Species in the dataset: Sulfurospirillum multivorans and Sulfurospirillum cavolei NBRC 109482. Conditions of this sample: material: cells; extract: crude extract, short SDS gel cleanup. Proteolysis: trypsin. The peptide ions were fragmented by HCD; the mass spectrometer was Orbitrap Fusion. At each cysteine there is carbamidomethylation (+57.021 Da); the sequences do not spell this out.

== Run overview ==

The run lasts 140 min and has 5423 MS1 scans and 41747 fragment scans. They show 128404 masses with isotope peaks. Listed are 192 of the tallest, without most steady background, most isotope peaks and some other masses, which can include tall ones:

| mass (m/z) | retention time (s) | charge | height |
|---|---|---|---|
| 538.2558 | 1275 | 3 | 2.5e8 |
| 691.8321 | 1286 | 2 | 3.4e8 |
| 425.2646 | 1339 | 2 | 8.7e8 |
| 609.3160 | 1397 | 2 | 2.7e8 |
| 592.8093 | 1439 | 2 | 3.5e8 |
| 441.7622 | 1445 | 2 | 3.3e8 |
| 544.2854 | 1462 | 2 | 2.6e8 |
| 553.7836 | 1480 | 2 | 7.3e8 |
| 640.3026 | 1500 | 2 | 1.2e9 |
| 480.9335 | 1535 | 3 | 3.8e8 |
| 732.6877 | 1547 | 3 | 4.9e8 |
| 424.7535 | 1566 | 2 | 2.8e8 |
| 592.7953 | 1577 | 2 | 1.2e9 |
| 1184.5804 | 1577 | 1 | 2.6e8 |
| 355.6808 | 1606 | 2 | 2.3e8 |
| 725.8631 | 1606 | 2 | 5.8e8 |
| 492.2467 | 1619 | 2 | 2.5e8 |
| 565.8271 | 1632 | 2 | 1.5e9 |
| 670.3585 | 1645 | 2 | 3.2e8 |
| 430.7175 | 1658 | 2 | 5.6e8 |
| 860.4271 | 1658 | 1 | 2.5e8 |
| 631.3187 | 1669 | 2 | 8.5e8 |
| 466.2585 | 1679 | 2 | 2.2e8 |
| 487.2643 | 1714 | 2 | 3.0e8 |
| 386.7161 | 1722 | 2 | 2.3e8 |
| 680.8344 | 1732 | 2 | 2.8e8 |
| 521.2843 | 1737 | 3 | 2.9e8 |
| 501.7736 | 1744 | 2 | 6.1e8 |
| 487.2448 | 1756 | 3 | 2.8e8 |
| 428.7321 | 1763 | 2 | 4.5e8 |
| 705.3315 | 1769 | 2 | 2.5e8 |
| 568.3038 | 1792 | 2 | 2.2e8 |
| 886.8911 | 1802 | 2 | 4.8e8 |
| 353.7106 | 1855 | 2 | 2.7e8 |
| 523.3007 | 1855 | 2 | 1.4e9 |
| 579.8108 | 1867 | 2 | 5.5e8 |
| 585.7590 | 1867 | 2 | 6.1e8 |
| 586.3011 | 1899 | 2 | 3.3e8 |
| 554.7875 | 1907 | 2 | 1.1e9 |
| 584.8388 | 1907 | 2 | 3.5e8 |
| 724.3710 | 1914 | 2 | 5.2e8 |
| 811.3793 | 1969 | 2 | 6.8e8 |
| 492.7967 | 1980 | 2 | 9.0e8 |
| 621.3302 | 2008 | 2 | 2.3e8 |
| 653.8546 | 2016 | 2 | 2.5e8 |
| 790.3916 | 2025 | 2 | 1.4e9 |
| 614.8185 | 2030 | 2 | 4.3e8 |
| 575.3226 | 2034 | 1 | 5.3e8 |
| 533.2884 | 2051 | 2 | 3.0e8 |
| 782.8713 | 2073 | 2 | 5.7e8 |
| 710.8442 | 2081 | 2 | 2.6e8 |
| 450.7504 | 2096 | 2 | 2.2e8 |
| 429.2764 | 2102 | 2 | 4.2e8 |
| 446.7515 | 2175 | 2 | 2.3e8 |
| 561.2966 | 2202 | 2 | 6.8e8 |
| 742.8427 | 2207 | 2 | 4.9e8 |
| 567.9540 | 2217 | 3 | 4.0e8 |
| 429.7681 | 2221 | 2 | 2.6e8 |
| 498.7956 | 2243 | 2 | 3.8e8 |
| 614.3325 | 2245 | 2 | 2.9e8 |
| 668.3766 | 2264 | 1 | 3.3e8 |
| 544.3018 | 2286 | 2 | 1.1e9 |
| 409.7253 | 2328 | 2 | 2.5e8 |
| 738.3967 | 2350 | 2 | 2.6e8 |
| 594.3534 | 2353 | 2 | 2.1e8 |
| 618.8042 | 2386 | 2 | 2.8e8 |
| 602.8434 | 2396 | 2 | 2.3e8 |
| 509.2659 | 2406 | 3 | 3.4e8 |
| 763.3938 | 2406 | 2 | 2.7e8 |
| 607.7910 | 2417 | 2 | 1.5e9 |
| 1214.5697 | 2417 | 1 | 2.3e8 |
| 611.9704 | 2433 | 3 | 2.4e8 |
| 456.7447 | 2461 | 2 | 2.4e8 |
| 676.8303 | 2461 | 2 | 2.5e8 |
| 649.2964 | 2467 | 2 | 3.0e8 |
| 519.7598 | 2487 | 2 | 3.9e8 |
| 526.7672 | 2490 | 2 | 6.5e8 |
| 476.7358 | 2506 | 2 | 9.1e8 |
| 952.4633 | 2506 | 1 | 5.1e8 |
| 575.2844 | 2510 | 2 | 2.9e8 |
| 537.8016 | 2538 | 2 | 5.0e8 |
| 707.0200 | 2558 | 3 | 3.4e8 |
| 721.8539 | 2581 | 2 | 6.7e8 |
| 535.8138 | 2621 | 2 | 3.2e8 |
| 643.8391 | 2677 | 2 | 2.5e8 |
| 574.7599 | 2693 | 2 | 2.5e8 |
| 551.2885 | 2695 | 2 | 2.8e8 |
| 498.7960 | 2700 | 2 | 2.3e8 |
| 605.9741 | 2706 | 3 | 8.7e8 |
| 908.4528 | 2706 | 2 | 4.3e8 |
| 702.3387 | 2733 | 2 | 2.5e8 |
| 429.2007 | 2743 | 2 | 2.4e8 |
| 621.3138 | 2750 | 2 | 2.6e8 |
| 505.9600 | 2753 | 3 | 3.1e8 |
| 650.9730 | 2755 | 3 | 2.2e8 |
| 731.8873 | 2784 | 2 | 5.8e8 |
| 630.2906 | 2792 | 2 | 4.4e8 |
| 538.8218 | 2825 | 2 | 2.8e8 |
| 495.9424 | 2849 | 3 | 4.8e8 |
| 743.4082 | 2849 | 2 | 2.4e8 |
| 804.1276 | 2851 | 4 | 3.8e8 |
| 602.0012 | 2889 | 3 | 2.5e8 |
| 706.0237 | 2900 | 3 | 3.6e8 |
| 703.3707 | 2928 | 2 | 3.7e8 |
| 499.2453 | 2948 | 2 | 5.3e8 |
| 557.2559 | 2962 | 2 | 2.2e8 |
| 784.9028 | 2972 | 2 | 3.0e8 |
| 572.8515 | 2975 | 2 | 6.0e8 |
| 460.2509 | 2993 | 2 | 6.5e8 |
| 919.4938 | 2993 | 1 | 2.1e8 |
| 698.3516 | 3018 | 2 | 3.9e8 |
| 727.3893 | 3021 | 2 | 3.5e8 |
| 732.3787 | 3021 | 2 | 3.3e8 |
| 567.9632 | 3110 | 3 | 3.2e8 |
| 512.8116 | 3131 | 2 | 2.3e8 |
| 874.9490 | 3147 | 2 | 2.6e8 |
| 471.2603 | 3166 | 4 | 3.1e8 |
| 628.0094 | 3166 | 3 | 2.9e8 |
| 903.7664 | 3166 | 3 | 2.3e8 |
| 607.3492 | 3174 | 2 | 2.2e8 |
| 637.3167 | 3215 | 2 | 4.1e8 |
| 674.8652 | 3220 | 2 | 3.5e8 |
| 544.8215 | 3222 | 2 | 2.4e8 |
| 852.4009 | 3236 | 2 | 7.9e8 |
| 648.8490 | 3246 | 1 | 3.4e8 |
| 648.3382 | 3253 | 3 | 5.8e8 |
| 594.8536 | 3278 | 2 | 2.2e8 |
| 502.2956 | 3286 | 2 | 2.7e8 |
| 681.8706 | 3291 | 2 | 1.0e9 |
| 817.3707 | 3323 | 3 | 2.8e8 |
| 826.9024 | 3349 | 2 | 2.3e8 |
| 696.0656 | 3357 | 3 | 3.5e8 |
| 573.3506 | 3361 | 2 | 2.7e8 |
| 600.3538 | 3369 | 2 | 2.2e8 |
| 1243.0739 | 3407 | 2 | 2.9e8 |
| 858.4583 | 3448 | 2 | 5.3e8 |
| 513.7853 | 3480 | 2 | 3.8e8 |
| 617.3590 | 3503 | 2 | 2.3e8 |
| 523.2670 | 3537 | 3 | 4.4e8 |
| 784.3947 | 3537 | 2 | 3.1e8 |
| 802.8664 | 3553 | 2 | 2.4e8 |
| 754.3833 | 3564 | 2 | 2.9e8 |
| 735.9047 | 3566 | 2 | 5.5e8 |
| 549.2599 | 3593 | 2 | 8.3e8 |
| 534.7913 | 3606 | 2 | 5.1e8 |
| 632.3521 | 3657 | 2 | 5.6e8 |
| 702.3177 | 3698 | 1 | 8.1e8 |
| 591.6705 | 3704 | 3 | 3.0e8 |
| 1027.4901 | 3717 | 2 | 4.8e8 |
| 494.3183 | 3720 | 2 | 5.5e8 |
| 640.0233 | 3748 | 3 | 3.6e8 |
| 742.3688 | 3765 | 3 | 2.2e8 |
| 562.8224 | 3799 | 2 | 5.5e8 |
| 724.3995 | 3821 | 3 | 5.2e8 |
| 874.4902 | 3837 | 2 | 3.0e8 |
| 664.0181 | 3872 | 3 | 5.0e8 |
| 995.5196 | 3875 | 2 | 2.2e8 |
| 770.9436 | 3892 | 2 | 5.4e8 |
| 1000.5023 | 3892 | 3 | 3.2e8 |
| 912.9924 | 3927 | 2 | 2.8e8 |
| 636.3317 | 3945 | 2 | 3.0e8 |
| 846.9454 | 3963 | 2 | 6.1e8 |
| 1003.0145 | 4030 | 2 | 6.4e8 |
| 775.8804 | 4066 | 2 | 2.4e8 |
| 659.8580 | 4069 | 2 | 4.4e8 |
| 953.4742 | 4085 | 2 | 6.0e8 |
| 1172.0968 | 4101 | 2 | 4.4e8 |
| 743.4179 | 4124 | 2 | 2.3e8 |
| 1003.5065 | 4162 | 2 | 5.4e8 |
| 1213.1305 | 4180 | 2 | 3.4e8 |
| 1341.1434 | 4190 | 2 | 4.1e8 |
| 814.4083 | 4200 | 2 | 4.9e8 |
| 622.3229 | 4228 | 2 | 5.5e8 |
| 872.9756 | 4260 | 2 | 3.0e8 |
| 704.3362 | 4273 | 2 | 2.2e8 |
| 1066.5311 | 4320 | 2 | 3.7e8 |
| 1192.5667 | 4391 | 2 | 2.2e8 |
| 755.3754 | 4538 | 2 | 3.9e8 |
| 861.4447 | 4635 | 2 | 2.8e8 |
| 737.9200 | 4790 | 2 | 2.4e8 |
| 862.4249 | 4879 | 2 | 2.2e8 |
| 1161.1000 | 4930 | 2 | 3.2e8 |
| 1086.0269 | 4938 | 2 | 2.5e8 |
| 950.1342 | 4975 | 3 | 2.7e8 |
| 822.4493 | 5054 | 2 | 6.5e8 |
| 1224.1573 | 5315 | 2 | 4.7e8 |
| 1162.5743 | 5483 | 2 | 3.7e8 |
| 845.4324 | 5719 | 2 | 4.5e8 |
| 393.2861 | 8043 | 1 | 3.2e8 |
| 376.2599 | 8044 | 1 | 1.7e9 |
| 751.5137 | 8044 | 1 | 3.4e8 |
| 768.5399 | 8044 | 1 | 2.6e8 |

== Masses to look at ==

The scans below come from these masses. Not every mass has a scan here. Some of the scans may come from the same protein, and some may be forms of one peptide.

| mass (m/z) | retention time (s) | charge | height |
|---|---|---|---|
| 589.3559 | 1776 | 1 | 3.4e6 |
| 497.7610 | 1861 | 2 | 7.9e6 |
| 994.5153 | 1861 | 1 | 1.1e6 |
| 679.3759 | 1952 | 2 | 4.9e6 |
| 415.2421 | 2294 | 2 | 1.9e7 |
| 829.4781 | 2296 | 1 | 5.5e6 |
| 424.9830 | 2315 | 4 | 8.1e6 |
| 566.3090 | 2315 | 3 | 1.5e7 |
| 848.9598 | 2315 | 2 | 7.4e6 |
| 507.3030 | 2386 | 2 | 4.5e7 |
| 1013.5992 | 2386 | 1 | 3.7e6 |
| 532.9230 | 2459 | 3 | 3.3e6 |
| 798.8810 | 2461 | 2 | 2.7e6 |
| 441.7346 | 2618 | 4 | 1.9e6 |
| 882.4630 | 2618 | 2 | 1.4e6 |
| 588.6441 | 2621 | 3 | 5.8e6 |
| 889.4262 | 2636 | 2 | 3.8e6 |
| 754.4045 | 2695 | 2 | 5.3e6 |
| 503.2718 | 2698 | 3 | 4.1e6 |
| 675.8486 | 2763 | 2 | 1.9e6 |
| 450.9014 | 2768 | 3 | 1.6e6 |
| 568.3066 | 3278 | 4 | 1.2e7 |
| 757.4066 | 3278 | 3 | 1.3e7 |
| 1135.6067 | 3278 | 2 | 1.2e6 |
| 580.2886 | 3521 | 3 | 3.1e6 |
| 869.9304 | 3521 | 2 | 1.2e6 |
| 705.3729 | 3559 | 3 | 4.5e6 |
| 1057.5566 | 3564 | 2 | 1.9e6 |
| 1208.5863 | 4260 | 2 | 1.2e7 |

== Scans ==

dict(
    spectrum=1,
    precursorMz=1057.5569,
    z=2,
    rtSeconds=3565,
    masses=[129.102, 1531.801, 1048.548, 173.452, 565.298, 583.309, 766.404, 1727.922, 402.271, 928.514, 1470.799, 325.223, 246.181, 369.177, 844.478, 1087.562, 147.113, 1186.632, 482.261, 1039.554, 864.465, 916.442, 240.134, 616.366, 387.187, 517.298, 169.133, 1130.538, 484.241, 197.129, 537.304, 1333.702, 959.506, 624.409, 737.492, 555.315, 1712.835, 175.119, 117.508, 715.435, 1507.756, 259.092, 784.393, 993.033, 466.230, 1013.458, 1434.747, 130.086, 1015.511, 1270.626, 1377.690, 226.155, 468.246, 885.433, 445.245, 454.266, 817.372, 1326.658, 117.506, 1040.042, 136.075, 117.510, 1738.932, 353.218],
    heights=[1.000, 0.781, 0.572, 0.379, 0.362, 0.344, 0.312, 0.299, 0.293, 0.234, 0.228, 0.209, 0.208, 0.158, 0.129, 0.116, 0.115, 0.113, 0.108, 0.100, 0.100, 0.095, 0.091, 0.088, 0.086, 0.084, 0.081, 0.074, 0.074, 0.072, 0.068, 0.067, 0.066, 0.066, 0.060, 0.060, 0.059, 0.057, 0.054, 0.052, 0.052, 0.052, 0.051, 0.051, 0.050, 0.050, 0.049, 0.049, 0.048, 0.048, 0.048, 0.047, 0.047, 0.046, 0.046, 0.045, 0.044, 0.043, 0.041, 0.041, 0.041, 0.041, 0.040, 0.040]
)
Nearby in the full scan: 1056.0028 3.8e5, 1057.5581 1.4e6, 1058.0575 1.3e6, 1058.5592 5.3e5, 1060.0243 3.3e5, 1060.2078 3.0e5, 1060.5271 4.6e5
What it could be:
- EEKPVPTFVQDEVVDGVVK: 0.99
From: Polyribonucleotide nucleotidyltransferase (pnp, A0AA86DXI2)
What each peak is:
129.102 → y1-H2O
1531.801 → y14
1048.548 → p-H2O^2
565.298 → b5-H2O
583.309 → b5
766.404 → y14^2
1727.922 → y16
402.271 → y4
928.514 → y17^2
325.223 → KPV internal
246.181 → y2
369.177 → b3-H2O
844.478 → y8
1087.562 → y10
147.113 → y1
1186.632 → y11
864.465 → y16^2
616.366 → y6
387.187 → b3
517.298 → y5
169.133 → PV-CO internal
484.241 → b4
197.129 → PV internal
1333.702 → y12
959.506 → y9
555.315 → a5
1712.835 → b15
715.435 → y7
259.092 → b2
993.033 → y18^2
466.230 → b4-H2O
1434.747 → y13
130.086 → y1-NH3
1270.626 → b11
226.155 → KP internal
885.433 → b16^2
445.245 → VPTF internal
454.266 → EKPV internal

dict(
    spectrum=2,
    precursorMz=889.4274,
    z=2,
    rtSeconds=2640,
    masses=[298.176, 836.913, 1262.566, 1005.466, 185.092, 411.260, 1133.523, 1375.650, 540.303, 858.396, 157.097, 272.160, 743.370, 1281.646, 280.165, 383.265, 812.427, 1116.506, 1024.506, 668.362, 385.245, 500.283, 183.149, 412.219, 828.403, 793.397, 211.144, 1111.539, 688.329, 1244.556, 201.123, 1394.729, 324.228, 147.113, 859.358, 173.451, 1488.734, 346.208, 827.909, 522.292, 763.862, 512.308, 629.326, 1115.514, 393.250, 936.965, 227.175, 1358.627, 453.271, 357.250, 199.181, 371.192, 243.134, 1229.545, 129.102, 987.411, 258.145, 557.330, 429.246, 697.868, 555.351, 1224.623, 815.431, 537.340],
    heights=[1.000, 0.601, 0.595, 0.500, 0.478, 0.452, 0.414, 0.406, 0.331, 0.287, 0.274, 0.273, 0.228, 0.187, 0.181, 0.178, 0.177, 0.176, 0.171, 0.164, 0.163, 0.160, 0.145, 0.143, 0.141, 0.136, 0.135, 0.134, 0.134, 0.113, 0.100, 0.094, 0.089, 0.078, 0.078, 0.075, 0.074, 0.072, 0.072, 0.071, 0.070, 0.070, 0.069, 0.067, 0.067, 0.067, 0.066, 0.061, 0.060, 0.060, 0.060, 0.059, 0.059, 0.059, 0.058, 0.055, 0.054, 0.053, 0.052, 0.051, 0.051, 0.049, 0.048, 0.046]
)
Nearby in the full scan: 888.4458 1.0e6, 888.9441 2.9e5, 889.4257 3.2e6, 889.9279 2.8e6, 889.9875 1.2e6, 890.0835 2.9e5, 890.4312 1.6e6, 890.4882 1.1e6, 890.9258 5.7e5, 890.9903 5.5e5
What it could be:
- GVDPMPTWKDEEFVK: 0.35
- anything else: 0.65
From: a variant or close relative of Polysulfide reductase, chain A (SMUL_3275, A0AA86APE7), if the peptide is right
What each peak is:
157.097 → b2
147.113 → y1
1488.734 → y12-H2O
522.292 → y4
393.250 → y3
129.102 → a2

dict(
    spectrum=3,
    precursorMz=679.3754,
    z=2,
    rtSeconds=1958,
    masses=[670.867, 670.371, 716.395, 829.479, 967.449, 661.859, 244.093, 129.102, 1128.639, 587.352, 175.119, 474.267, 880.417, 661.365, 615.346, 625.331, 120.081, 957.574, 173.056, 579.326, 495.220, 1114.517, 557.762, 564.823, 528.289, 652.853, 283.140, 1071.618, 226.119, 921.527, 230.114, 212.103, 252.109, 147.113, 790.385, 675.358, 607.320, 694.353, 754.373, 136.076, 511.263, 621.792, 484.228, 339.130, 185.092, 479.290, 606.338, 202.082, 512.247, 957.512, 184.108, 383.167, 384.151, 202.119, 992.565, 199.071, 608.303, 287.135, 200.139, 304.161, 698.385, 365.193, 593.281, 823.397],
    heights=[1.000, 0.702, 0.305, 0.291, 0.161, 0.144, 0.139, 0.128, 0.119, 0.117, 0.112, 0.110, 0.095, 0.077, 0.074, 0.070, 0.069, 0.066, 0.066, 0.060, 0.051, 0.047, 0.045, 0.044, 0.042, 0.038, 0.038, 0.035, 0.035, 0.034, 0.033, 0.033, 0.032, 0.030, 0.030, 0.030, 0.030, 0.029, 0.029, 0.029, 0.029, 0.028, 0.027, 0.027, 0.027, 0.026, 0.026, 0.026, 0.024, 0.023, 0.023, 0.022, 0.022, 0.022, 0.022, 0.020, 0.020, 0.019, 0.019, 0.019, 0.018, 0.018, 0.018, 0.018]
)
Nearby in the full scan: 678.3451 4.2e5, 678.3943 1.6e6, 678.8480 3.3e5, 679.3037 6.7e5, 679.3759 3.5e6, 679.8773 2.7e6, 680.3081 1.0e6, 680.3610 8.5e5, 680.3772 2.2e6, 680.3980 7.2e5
What it could be:
- QTGNKIELGLER: 0.99
From: Polyribonucleotide nucleotidyltransferase (pnp, A0AA86DXI2)
What each peak is:
670.867 → p-NH3^2
670.371 → p-H2O^2
716.395 → y6
829.479 → y7
1128.639 → y10
587.352 → y5
175.119 → y1
474.267 → y4
615.346 → y11^2
625.331 → b6-NH3
957.574 → y8
564.823 → y10^2
1071.618 → y9
230.114 → b2
212.103 → b2-H2O
754.373 → b7-NH3
511.263 → b5-H2O
479.290 → y8^2
606.338 → y11-H2O^2
512.247 → b5-NH3
383.167 → b4-H2O
384.151 → b4-NH3
202.119 → a2
287.135 → b3
304.161 → y2
698.385 → y6-H2O
Another precursor seems to contribute: DGAFSGEDFREK, charge 2, m/z 679.31; its peaks: y1 147.113, b2 173.056, b3 244.093, y4 579.326, y5 694.353, y6 823.397, y7 880.417, y8 967.449, y9 1114.517

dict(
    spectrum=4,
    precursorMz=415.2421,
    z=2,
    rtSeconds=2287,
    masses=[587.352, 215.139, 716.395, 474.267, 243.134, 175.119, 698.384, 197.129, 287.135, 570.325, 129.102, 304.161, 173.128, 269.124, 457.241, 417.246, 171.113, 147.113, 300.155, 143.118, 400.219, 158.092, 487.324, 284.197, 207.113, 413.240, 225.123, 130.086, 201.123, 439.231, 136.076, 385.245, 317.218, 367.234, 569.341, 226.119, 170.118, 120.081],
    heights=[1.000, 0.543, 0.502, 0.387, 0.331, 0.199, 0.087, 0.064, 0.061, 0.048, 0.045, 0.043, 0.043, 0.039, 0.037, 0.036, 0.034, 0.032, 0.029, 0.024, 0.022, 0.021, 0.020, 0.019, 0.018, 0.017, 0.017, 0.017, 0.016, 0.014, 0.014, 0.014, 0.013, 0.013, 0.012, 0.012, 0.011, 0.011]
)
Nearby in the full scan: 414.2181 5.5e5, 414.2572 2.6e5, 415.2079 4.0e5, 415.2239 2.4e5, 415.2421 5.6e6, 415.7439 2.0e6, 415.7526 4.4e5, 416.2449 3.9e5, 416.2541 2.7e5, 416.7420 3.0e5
Against scan 3, this peptide measures about 528.27 Da lighter. Recurring here: scan 3's y1, y2, y4, y5 and y6.
What it could be:
- IELGLER: 0.99
From: Polyribonucleotide nucleotidyltransferase (pnp, A0AA86DXI2)
What each peak is:
587.352 → y5
215.139 → a2
716.395 → y6
474.267 → y4
243.134 → b2
175.119 → y1
698.384 → y6-H2O
287.135 → y2-NH3
570.325 → y5-NH3
304.161 → y2
457.241 → y4-NH3
417.246 → y3
171.113 → LG internal
300.155 → ELG internal
143.118 → LG-CO internal
400.219 → y3-NH3
158.092 → y1-NH3
284.197 → LGL internal
413.240 → b4
225.123 → b2-H2O
385.245 → a4
569.341 → y5-H2O

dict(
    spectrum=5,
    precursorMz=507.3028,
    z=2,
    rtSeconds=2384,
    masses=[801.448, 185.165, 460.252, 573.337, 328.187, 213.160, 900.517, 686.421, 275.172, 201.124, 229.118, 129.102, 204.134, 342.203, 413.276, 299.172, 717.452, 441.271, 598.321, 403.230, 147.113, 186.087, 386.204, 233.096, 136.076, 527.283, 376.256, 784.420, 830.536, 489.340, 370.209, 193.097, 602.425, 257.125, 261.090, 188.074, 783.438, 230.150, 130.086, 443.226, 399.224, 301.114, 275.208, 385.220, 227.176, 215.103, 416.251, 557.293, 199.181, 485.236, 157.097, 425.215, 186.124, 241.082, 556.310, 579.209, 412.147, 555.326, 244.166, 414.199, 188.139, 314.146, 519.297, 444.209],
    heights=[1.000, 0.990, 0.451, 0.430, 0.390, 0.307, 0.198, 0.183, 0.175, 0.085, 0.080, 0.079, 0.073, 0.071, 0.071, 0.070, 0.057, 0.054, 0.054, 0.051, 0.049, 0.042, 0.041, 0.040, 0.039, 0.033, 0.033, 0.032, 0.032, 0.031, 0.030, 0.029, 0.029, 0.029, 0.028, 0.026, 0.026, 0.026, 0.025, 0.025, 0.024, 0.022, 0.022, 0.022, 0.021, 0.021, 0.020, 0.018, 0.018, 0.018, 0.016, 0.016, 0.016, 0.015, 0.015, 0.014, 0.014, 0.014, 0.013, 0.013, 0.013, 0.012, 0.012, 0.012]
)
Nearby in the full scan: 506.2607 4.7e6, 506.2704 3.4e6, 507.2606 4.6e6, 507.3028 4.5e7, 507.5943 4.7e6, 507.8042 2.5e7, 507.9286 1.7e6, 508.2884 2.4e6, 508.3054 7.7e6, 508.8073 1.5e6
What it could be:
- IVDIIGQAGK: 0.99
From: Polyribonucleotide nucleotidyltransferase (pnp, A0AA86DXI2)
What each peak is:
801.448 → y8
185.165 → a2
460.252 → y5
573.337 → y6
328.187 → b3
213.160 → b2
900.517 → y9
686.421 → y7
275.172 → y3
201.124 → DI-CO internal
229.118 → DI internal
129.102 → y1-H2O
204.134 → y2
342.203 → DII internal
413.276 → a4
299.172 → IGQ internal
441.271 → b4
403.230 → y4
147.113 → y1
186.087 → GQ internal
386.204 → y4-NH3
784.420 → y8-NH3
370.209 → IGQA internal
257.125 → GQA internal
783.438 → y8-H2O
130.086 → y1-NH3
443.226 → y5-NH3
399.224 → DIIG internal
385.220 → y4-H2O
227.176 → II internal
215.103 → VD internal
199.181 → II-CO internal
186.124 → y2-H2O
556.310 → y6-NH3
314.146 → GQAG internal

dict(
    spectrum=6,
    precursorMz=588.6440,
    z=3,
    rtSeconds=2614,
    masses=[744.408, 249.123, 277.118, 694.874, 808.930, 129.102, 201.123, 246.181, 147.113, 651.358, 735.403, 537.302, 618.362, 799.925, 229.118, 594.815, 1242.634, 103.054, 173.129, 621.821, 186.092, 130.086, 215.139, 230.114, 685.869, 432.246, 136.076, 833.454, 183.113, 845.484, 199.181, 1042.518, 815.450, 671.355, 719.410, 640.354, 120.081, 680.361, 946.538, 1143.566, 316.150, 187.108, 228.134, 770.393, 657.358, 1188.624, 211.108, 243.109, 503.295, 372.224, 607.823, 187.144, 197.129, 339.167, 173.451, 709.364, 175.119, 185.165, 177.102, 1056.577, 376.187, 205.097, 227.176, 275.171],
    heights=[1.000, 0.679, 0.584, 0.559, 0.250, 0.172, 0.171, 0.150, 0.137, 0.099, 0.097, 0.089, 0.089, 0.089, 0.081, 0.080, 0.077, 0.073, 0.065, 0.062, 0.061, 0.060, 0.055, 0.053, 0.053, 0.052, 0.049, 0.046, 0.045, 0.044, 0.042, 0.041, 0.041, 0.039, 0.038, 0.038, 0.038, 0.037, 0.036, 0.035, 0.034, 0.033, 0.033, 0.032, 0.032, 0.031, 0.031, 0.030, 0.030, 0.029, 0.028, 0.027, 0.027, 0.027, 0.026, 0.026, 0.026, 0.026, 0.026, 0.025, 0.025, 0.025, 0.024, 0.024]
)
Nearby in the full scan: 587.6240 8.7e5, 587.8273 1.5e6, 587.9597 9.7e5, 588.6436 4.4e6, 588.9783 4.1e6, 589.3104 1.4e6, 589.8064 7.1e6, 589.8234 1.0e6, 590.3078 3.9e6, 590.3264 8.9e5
What it could be:
- FEVSIDLDREKGEVK: 0.99
From: Polyribonucleotide nucleotidyltransferase (pnp, A0AA86DXI2)
What each peak is:
744.408 → y13^2
249.123 → a2
277.118 → b2
694.874 → y12^2
808.930 → y14^2
129.102 → y1-H2O
201.123 → SI internal
246.181 → y2
147.113 → y1
651.358 → y11^2
735.403 → y13-H2O^2
537.302 → y9^2
799.925 → y14-H2O^2
229.118 → EV internal
594.815 → y10^2
173.129 → SI-CO internal
130.086 → y1-NH3
685.869 → y12-H2O^2
432.246 → y4
183.113 → SI-H2O internal
845.484 → y7
120.081 → imm(F)
316.150 → EVS internal
187.108 → VS internal
1188.624 → y10
211.108 → EV-H2O internal
1056.577 → y9-NH3
376.187 → b3

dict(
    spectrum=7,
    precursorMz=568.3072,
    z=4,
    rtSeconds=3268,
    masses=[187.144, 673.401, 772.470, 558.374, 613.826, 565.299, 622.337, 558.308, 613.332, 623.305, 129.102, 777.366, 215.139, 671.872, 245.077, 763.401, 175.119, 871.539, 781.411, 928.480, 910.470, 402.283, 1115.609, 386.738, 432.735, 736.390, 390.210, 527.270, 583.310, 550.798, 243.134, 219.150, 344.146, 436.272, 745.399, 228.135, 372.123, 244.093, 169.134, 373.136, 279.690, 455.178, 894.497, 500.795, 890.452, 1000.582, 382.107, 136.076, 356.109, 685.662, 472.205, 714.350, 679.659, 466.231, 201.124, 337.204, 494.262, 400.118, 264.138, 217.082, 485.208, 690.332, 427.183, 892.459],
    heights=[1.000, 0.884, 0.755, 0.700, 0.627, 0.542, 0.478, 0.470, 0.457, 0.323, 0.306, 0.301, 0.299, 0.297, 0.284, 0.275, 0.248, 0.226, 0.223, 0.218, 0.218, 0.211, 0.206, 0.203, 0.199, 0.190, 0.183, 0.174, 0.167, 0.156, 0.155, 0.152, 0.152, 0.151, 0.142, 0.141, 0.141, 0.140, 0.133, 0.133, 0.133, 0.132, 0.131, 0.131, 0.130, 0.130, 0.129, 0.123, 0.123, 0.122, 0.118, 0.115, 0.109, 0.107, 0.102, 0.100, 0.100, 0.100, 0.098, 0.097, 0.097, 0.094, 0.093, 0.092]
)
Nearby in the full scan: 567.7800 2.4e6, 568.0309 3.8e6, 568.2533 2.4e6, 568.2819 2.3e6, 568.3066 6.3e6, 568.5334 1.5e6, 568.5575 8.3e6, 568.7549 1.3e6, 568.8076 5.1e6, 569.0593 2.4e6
Against scan 1, the neutral mass is about 156.10 Da heavier. Shared peaks include scan 1's b5. Moved by the same mass: scan 1's y2 to 402.283 (y3 here), y4 to 558.374 (y5 here), y5 to 673.401 (y6 here), y6 to 772.470 (y7 here), y7 to 871.539 (y8 here).
What it could be:
- EEKPVPTFVQDEVVDGVVKR: 0.99
From: Polyribonucleotide nucleotidyltransferase (pnp, A0AA86DXI2)
What each peak is:
673.401 → y6
772.470 → y7
558.374 → y5
613.826 → y11-NH3^2
565.299 → b5-H2O
622.337 → y11^2
558.308 → y10^2
613.332 → y11-H2O^2
671.872 → y12^2
245.077 → DE internal
763.401 → b7-H2O
175.119 → y1
871.539 → y8
781.411 → b7
928.480 → b8
910.470 → b8-H2O
402.283 → y3
1115.609 → y10
386.738 → y7^2
583.310 → b5
344.146 → DEV internal
436.272 → y8^2
745.399 → y13^2
228.135 → VQ internal
244.093 → QD internal
373.136 → QDE internal
279.690 → y5^2
500.795 → y9^2
1000.582 → y9
472.205 → VQDE internal
466.231 → b4-H2O
337.204 → y6^2
217.082 → DE-CO internal
Another precursor seems to contribute: TLESSEDKMFPLISYHGTGR, charge 4, m/z 567.78; its peaks: b2 215.139, y4 390.210, y5 527.270, y6 690.332, y7 777.366, y8 890.452

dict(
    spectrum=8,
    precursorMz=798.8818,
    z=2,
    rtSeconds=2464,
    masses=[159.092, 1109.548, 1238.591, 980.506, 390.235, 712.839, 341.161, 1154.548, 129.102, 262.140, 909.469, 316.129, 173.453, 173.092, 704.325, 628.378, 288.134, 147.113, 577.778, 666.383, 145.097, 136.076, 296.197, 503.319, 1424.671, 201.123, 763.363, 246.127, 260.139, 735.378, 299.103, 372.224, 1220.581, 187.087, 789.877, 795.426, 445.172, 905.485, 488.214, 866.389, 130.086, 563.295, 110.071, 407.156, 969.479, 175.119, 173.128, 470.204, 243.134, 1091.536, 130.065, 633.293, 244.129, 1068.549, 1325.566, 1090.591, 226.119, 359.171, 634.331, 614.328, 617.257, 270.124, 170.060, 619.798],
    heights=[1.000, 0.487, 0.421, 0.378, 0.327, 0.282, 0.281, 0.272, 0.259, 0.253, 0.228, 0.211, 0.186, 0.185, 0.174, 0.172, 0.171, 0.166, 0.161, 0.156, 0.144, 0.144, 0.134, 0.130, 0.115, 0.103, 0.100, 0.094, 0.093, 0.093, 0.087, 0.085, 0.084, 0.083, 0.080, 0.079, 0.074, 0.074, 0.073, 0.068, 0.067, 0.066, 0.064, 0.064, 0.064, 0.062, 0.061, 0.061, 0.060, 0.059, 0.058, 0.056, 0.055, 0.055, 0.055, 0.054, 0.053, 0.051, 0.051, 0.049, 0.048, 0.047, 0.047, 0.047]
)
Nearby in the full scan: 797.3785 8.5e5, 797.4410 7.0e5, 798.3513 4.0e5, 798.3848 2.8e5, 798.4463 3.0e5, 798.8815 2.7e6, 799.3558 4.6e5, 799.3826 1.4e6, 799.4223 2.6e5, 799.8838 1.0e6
What it could be:
- ATWEEANEYIKDK: 0.99
From: Polysulfide reductase, chain A (SMUL_3275, A0AA86APE7)
What each peak is:
159.092 → imm(W)
1109.548 → y9
1238.591 → y10
980.506 → y8
390.235 → y3
712.839 → y11^2
341.161 → b3-H2O
129.102 → y1-H2O
262.140 → y2
909.469 → y7
316.129 → WE internal
173.092 → b2
704.325 → y11-NH3^2
288.134 → TW internal
147.113 → y1
666.383 → y5
145.097 → a2
136.076 → imm(Y)
503.319 → y4
1424.671 → y11
763.363 → y12^2
260.139 → TW-CO internal
372.224 → y3-H2O
1220.581 → y10-H2O
789.877 → p-H2O^2
795.426 → y6
445.172 → WEE internal
488.214 → b4
130.086 → y1-NH3
407.156 → NEY internal
470.204 → b4-H2O
1091.536 → y9-H2O
244.129 → y2-H2O
359.171 → b3
617.257 → b5
270.124 → TW-H2O internal
619.798 → y10^2

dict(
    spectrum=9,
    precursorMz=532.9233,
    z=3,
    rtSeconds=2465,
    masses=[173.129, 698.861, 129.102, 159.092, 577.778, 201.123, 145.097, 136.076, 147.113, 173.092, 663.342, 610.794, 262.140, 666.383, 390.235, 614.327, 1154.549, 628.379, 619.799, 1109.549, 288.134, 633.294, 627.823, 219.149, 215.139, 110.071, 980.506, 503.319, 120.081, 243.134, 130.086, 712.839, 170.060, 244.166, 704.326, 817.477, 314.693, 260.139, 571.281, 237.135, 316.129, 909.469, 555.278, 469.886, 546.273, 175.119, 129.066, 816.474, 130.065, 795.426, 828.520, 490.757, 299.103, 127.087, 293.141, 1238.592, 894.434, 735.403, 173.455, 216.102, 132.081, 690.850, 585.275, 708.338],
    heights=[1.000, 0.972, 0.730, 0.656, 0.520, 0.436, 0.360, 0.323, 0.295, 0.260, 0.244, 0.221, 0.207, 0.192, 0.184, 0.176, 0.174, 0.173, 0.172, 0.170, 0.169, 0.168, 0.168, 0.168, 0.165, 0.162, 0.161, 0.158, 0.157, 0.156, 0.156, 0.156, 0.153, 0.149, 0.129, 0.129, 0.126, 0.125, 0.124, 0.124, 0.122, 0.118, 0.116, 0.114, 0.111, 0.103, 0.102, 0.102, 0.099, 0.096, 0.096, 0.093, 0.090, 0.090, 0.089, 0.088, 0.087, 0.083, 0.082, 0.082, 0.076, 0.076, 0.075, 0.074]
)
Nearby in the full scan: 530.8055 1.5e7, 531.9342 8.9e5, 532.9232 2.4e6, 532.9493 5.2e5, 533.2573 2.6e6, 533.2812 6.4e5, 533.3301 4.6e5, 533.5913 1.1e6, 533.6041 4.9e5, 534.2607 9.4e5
The same neutral mass as scan 8, in a different charge state and at about the same time. The peaks in common include scan 8's y5, y6, y7, y8, y9, y10, y10^2 and y11^2.
What it could be:
- ATWEEANEYIKDK: 0.99
From: Polysulfide reductase, chain A (SMUL_3275, A0AA86APE7)
What each peak is:
129.102 → y1-H2O
159.092 → imm(W)
145.097 → a2
136.076 → imm(Y)
147.113 → y1
173.092 → b2
610.794 → y10-H2O^2
262.140 → y2
666.383 → y5
390.235 → y3
619.799 → y10^2
1109.549 → y9
980.506 → y8
503.319 → y4
130.086 → y1-NH3
712.839 → y11^2
704.326 → y11-NH3^2
909.469 → y7
555.278 → y9^2
546.273 → y9-H2O^2
795.426 → y6
490.757 → y8^2
1238.592 → y10

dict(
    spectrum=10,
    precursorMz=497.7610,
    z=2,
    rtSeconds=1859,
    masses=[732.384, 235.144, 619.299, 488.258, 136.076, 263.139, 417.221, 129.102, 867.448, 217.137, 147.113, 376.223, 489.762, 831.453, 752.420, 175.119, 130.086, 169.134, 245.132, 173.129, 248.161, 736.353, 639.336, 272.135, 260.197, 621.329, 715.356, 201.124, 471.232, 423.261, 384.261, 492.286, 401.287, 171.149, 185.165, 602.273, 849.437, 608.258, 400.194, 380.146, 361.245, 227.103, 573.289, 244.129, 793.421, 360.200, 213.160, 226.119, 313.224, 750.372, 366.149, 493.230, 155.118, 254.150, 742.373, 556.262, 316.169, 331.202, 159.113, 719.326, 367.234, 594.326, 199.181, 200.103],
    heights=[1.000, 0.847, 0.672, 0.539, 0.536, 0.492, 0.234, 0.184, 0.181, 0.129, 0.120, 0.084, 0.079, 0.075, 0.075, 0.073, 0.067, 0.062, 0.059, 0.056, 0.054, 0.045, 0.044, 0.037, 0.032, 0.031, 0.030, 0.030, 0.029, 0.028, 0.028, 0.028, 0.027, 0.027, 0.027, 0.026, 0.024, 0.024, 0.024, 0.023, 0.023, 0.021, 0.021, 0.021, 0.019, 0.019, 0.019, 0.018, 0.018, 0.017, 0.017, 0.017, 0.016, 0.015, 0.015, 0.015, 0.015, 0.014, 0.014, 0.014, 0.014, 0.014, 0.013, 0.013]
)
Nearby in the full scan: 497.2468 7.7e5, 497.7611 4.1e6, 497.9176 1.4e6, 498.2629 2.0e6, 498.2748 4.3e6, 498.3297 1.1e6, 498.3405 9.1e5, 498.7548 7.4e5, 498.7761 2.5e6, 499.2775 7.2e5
What it could be:
- YVIMAGANR: 0.99
From: Polysulfide reductase, chain A (SMUL_3275, A0AA86APE7)
What each peak is:
732.384 → y7
235.144 → a2
619.299 → y6
488.258 → y5
136.076 → imm(Y)
263.139 → b2
417.221 → y4
376.223 → b3
831.453 → y8
175.119 → y1
245.132 → b2-H2O
272.135 → y2-NH3
715.356 → y7-NH3
471.232 → y5-NH3
185.165 → VI-CO internal
602.273 → y6-NH3
400.194 → y4-NH3
360.200 → y3
213.160 → VI internal
316.169 → IMA internal
200.103 → AGA internal
Another precursor seems to contribute: KDLSEYIK, charge 2, m/z 498.27; its peaks: y1 147.113, b2 244.129, y2 260.197, y3 423.261, b5 573.289, y5 639.336, b6 736.353, y6 752.420, b7 849.437, y7 867.448

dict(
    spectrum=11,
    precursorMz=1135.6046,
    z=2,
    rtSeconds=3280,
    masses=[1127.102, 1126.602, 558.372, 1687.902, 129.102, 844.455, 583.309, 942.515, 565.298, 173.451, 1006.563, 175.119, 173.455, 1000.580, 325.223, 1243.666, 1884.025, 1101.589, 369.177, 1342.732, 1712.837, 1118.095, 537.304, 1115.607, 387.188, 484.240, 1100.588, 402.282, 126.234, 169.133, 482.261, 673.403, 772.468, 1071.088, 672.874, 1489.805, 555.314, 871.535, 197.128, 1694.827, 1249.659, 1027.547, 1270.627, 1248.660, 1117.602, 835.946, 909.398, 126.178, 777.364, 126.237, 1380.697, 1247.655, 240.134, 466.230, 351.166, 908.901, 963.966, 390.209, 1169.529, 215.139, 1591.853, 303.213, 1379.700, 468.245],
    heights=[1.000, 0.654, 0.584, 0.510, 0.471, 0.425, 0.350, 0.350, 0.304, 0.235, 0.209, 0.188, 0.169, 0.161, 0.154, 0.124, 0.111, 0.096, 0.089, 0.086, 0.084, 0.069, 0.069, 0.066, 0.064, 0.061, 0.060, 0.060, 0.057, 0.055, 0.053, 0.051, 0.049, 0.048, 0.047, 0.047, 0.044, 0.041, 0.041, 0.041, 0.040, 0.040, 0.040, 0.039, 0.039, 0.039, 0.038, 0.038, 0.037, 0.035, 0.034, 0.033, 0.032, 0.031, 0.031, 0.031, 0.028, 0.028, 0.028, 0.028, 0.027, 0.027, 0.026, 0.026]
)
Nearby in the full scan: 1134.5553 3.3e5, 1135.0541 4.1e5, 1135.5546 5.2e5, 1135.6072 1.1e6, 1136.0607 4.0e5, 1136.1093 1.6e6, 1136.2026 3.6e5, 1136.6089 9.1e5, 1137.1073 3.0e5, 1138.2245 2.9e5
The same neutral mass as scan 7, at another charge and at about the same time. Recurring here: scan 7's y1, y3, y5, y6, y7, y8, y9 and y10.
What it could be:
- EEKPVPTFVQDEVVDGVVKR: 0.99
From: Polyribonucleotide nucleotidyltransferase (pnp, A0AA86DXI2)
What each peak is:
1127.102 → p-NH3^2
1126.602 → p-H2O^2
558.372 → y5
1687.902 → y15
844.455 → y15^2
583.309 → b5
942.515 → y17^2
565.298 → b5-H2O
1006.563 → y18^2
175.119 → y1
1000.580 → y9
325.223 → KPV internal
1243.666 → y11
1884.025 → y17
369.177 → b3-H2O
1342.732 → y12
1712.837 → b15
1115.607 → y10
387.188 → b3
484.240 → b4
402.282 → y3
169.133 → PV-CO internal
673.403 → y6
772.468 → y7
1071.088 → y19^2
1489.805 → y13
555.314 → a5
871.535 → y8
197.128 → PV internal
1694.827 → b15-H2O
1027.547 → b9
1270.627 → b11
835.946 → y15-NH3^2
466.230 → b4-H2O
303.213 → y2

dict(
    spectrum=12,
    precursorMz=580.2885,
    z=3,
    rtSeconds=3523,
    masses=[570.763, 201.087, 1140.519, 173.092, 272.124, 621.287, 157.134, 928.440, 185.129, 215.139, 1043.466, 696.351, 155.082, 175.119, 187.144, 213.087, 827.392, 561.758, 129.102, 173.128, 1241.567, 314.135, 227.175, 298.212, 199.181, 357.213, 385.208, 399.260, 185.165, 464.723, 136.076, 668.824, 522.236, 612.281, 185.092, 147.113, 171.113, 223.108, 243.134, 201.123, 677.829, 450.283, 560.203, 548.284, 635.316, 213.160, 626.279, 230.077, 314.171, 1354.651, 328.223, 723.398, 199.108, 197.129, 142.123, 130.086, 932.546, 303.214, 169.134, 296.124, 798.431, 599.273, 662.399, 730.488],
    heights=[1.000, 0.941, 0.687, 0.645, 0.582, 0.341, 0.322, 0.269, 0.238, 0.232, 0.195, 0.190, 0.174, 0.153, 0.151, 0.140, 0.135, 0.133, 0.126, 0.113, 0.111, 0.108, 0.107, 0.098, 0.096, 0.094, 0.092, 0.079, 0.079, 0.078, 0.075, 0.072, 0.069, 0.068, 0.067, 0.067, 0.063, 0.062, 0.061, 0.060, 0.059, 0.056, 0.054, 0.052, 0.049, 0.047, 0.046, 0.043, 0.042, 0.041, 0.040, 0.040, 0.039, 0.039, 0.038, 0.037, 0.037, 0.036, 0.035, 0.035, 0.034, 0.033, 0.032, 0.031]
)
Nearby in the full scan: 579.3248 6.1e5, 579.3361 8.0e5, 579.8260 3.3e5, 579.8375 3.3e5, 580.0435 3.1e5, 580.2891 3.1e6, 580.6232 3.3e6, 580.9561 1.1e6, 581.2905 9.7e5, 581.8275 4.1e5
What it could be:
- AEAILTPDTMDMFKR: 0.99
From: Polysulfide reductase, chain A (SMUL_3275, A0AA86APE7)
What each peak is:
570.763 → y9^2
201.087 → b2
1140.519 → y9
173.092 → a2
272.124 → b3
621.287 → y10^2
157.134 → AI-CO internal
928.440 → y7
185.129 → AI internal
215.139 → LT internal
1043.466 → y8
696.351 → y5
175.119 → y1
187.144 → LT-CO internal
213.087 → PD internal
827.392 → y6
561.758 → y9-H2O^2
1241.567 → y10
314.135 → TPD internal
227.175 → IL internal
298.212 → AIL internal
199.181 → IL-CO internal
357.213 → a4
385.208 → b4
399.260 → AILT internal
464.723 → y7^2
668.824 → y11-H2O^2
522.236 → y8^2
612.281 → y10-H2O^2
185.092 → PD-CO internal
171.113 → TP-CO internal
677.829 → y11^2
450.283 → y3
560.203 → PDTMD internal
314.171 → EAI internal
1354.651 → y11
328.223 → ILT internal
199.108 → TP internal
197.129 → LT-H2O internal
303.214 → y2
296.124 → TPD-H2O internal

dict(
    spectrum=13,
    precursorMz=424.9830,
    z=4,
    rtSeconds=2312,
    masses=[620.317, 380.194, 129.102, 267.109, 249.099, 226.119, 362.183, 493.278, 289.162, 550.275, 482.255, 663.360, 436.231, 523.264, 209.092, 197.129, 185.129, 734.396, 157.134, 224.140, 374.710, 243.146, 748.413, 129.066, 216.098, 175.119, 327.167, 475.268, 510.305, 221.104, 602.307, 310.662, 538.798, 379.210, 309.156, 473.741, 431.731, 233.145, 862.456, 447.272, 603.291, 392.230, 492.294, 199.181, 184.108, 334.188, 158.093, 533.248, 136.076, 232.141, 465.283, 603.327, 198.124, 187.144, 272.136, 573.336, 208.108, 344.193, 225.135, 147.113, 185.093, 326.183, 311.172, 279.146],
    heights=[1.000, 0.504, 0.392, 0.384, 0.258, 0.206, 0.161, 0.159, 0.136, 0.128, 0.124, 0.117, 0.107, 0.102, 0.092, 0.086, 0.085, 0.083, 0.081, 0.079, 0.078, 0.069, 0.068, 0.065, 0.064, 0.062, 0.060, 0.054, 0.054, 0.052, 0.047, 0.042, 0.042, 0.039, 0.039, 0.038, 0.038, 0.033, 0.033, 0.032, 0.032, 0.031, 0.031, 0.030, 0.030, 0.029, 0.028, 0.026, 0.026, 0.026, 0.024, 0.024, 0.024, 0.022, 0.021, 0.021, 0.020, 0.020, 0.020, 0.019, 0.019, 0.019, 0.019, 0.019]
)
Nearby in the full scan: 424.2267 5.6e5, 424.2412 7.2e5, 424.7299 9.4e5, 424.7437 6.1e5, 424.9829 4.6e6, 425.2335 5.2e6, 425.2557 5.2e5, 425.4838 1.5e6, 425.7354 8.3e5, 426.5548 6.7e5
What it could be:
- EHIIQITNKPSFGGR: 0.99
From: Polyribonucleotide nucleotidyltransferase (pnp, A0AA86DXI2)
What each peak is:
620.317 → y6
380.194 → b3
267.109 → b2
249.099 → b2-H2O
362.183 → b3-H2O
493.278 → b4
289.162 → y3
482.255 → y9^2
436.231 → y4
523.264 → y5
374.710 → y7^2
243.146 → NK internal
748.413 → y7
216.098 → TN internal
175.119 → y1
602.307 → y6-H2O
310.662 → y6^2
538.798 → y10^2
473.741 → y9-NH3^2
431.731 → y8^2
862.456 → y8
603.291 → y6-NH3
392.230 → b10^3
492.294 → HIIQ internal
158.093 → y1-NH3
232.141 → y2
465.283 → a4
603.327 → b5-H2O
272.136 → y3-NH3
344.193 → TNK internal
185.093 → PS internal
326.183 → TNK-H2O internal
311.172 → b5^2

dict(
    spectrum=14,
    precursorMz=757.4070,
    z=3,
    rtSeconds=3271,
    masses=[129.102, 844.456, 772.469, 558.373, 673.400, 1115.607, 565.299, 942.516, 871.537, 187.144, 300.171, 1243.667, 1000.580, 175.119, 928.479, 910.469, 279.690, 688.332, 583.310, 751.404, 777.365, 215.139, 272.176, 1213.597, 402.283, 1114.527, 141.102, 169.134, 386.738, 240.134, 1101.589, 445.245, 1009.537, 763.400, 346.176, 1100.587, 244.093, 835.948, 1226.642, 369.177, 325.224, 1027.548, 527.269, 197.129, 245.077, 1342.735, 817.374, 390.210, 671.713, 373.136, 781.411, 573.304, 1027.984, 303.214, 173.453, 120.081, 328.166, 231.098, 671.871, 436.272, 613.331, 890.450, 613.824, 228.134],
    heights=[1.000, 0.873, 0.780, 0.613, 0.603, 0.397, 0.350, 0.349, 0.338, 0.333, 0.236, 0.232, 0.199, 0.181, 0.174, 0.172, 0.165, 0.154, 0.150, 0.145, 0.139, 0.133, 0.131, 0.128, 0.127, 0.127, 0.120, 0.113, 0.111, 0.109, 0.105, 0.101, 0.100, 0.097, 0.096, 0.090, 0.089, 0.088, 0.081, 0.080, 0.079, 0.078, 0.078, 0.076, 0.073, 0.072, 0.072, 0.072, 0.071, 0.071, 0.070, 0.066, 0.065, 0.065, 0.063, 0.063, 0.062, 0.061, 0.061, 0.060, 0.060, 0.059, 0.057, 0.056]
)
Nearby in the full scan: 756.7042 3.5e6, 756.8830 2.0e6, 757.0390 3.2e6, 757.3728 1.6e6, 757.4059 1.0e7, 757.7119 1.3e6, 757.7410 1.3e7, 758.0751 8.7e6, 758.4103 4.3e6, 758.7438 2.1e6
The same neutral mass as scan 7, in a different charge state and at about the same time. The peaks in common include scan 7's y6, y7, y7^2, y8, y8^2, y9, y10 and y12^2.
What it could be:
- EEKPVPTFVQDEVVDGVVKR: 0.99
From: Polyribonucleotide nucleotidyltransferase (pnp, A0AA86DXI2)
What each peak is:
844.456 → y15^2
772.469 → y7
558.373 → y5
673.400 → y6
1115.607 → y10
565.299 → b5-H2O
942.516 → y17^2
871.537 → y8
1243.667 → y11
1000.580 → y9
175.119 → y1
928.479 → b8
910.469 → b8-H2O
279.690 → y5^2
688.332 → PTFVQD internal
583.310 → b5
751.404 → p-H2O^3
402.283 → y3
169.134 → PV-CO internal
386.738 → y7^2
445.245 → VPTF internal
1009.537 → b9-H2O
763.400 → b7-H2O
346.176 → PTF internal
244.093 → QD internal
835.948 → y15-NH3^2
1226.642 → y11-NH3
369.177 → b3-H2O
325.224 → KPV internal
1027.548 → b9
197.129 → PV internal
245.077 → DE internal
1342.735 → y12
373.136 → QDE internal
781.411 → b7
573.304 → PTFVQ internal
303.214 → y2
120.081 → imm(F)
328.166 → PTF-H2O internal
231.098 → a2
671.871 → y12^2
436.272 → y8^2
613.331 → y11-H2O^2
613.824 → y11-NH3^2
228.134 → VQ internal

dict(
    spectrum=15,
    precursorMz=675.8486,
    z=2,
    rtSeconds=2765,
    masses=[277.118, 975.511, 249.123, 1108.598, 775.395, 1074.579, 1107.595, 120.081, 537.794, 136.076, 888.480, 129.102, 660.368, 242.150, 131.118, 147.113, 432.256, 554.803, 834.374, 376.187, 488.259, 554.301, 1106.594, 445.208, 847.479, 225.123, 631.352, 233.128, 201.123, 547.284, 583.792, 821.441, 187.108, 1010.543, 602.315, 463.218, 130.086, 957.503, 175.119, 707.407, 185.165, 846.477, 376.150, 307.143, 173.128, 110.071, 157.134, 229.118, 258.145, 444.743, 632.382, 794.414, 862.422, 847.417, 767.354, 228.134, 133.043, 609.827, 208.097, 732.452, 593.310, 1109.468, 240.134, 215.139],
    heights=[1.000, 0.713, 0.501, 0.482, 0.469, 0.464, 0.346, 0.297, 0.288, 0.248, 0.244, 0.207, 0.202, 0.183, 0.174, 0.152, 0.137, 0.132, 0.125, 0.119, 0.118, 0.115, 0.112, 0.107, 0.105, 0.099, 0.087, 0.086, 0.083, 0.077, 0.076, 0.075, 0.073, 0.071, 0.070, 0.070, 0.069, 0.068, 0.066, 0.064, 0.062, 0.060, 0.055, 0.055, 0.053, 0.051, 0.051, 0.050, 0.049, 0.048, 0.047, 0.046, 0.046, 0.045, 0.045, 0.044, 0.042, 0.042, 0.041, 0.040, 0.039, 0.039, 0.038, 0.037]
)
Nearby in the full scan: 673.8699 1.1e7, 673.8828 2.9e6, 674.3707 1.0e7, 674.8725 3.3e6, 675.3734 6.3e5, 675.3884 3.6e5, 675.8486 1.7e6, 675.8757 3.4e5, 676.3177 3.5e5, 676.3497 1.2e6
Compared with scan 6, this peptide measures about 413.23 Da lighter. Recurring here: that scan's b2, b3 and y1. Shifted by that mass, divided by the ion's charge: that scan's y7 to 432.256 (y3 here), y10 to 775.395 (y6 here), y11^2 to 444.743 (y7^2 here), y12^2 to 488.259 (y8^2 here), y13^2 to 537.794 (y9^2 here).
What it could be:
- FEVSIDLDREK: 0.99
From: Polyribonucleotide nucleotidyltransferase (pnp, A0AA86DXI2)
What each peak is:
277.118 → b2
975.511 → y8
249.123 → a2
775.395 → y6
1074.579 → y9
120.081 → imm(F)
537.794 → y9^2
888.480 → y7
129.102 → y1-H2O
660.368 → y5
147.113 → y1
432.256 → y3
376.187 → b3
488.259 → y8^2
445.208 → b4-H2O
201.123 → SI internal
547.284 → y4
187.108 → VS internal
602.315 → y10^2
463.218 → b4
130.086 → y1-NH3
957.503 → y8-H2O
173.128 → SI-CO internal
229.118 → EV internal
258.145 → y2-H2O
444.743 → y7^2
593.310 → y10-H2O^2

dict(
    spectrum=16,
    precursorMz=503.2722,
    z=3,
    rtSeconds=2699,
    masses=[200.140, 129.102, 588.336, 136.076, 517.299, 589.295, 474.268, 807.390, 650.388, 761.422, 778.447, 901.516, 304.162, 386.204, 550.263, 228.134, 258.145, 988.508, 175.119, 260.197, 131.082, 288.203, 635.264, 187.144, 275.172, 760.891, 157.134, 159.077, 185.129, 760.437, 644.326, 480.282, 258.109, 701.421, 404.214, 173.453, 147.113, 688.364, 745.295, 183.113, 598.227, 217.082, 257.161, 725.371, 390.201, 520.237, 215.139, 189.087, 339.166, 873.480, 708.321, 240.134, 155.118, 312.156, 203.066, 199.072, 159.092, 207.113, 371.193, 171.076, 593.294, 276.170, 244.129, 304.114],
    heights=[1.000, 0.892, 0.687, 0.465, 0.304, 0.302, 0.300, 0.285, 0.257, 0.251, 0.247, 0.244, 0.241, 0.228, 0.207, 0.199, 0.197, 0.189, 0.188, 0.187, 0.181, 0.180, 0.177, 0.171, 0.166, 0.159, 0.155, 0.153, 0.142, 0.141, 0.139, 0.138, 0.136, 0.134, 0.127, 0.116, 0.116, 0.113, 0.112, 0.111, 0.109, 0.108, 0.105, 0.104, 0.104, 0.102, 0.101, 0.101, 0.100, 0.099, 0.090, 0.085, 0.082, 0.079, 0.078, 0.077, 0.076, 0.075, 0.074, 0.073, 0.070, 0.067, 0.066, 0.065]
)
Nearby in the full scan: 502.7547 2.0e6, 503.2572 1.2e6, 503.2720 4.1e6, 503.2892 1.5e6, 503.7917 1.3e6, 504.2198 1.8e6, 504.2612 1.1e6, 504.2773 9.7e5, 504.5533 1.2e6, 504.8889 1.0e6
What it could be:
- VDKVSDYLALEQK: 0.99
From: Polyribonucleotide nucleotidyltransferase (pnp, A0AA86DXI2)
What each peak is:
129.102 → y1-H2O
588.336 → y5
136.076 → imm(Y)
517.299 → y4
807.390 → b7
386.204 → y3-H2O
258.145 → y2-NH3
275.172 → y2
644.326 → b6
701.421 → y6
404.214 → y3
147.113 → y1
257.161 → y2-H2O
371.193 → LEQ internal

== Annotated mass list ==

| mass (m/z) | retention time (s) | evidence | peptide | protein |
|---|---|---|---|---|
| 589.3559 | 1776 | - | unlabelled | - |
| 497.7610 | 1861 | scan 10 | YVIMAGANR | Polysulfide reductase, chain A (A0AA86APE7) |
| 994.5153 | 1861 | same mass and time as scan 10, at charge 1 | YVIMAGANR | Polysulfide reductase, chain A (A0AA86APE7) |
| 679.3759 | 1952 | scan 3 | QTGNKIELGLER | pnp |
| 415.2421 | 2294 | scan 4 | IELGLER | pnp |
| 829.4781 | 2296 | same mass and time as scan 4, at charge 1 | IELGLER | pnp |
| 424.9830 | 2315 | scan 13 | EHIIQITNKPSFGGR | pnp |
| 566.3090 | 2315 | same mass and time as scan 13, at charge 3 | EHIIQITNKPSFGGR | pnp |
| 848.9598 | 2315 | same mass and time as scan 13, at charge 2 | EHIIQITNKPSFGGR | pnp |
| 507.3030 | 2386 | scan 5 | IVDIIGQAGK | pnp |
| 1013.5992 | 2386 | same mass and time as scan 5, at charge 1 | IVDIIGQAGK | pnp |
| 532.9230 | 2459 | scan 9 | ATWEEANEYIKDK | Polysulfide reductase, chain A (A0AA86APE7) |
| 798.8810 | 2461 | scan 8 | ATWEEANEYIKDK | Polysulfide reductase, chain A (A0AA86APE7) |
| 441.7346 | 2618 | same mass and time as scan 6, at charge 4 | FEVSIDLDREKGEVK | pnp |
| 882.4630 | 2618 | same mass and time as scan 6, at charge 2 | FEVSIDLDREKGEVK | pnp |
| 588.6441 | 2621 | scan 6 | FEVSIDLDREKGEVK | pnp |
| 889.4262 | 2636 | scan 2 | GVDPMPTWKDEEFVK (only a guess) | a variant or close relative of Polysulfide reductase, chain A (A0AA86APE7), if the peptide is right |
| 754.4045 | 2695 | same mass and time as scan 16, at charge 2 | VDKVSDYLALEQK | pnp |
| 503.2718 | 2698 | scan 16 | VDKVSDYLALEQK | pnp |
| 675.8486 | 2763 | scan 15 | FEVSIDLDREK | pnp |
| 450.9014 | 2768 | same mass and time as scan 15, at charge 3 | FEVSIDLDREK | pnp |
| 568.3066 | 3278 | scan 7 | EEKPVPTFVQDEVVDGVVKR | pnp |
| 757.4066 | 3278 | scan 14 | EEKPVPTFVQDEVVDGVVKR | pnp |
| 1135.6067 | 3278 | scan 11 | EEKPVPTFVQDEVVDGVVKR | pnp |
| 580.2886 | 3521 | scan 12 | AEAILTPDTMDMFKR | Polysulfide reductase, chain A (A0AA86APE7) |
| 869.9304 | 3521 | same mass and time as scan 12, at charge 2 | AEAILTPDTMDMFKR | Polysulfide reductase, chain A (A0AA86APE7) |
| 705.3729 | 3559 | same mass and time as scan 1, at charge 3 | EEKPVPTFVQDEVVDGVVK | pnp |
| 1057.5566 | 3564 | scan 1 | EEKPVPTFVQDEVVDGVVK | pnp |
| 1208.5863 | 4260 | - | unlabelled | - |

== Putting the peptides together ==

- Scans 1, 3, 4, 5, 6, 7, 11, 13, 14, 15 and 16: 9 peptides of Polyribonucleotide nucleotidyltransferase (pnp, A0AA86DXI2). These scans cover residues 593-602, 611-625, 639-653, 669-688, 716-728 and 736-747 of its 747 residues.
- Scans 8, 9, 10 and 12: 3 peptides of Polysulfide reductase, chain A (SMUL_3275, A0AA86APE7). These scans cover residues 119-131 and 204-227 of its 807 residues. Scan 2 may belong here too.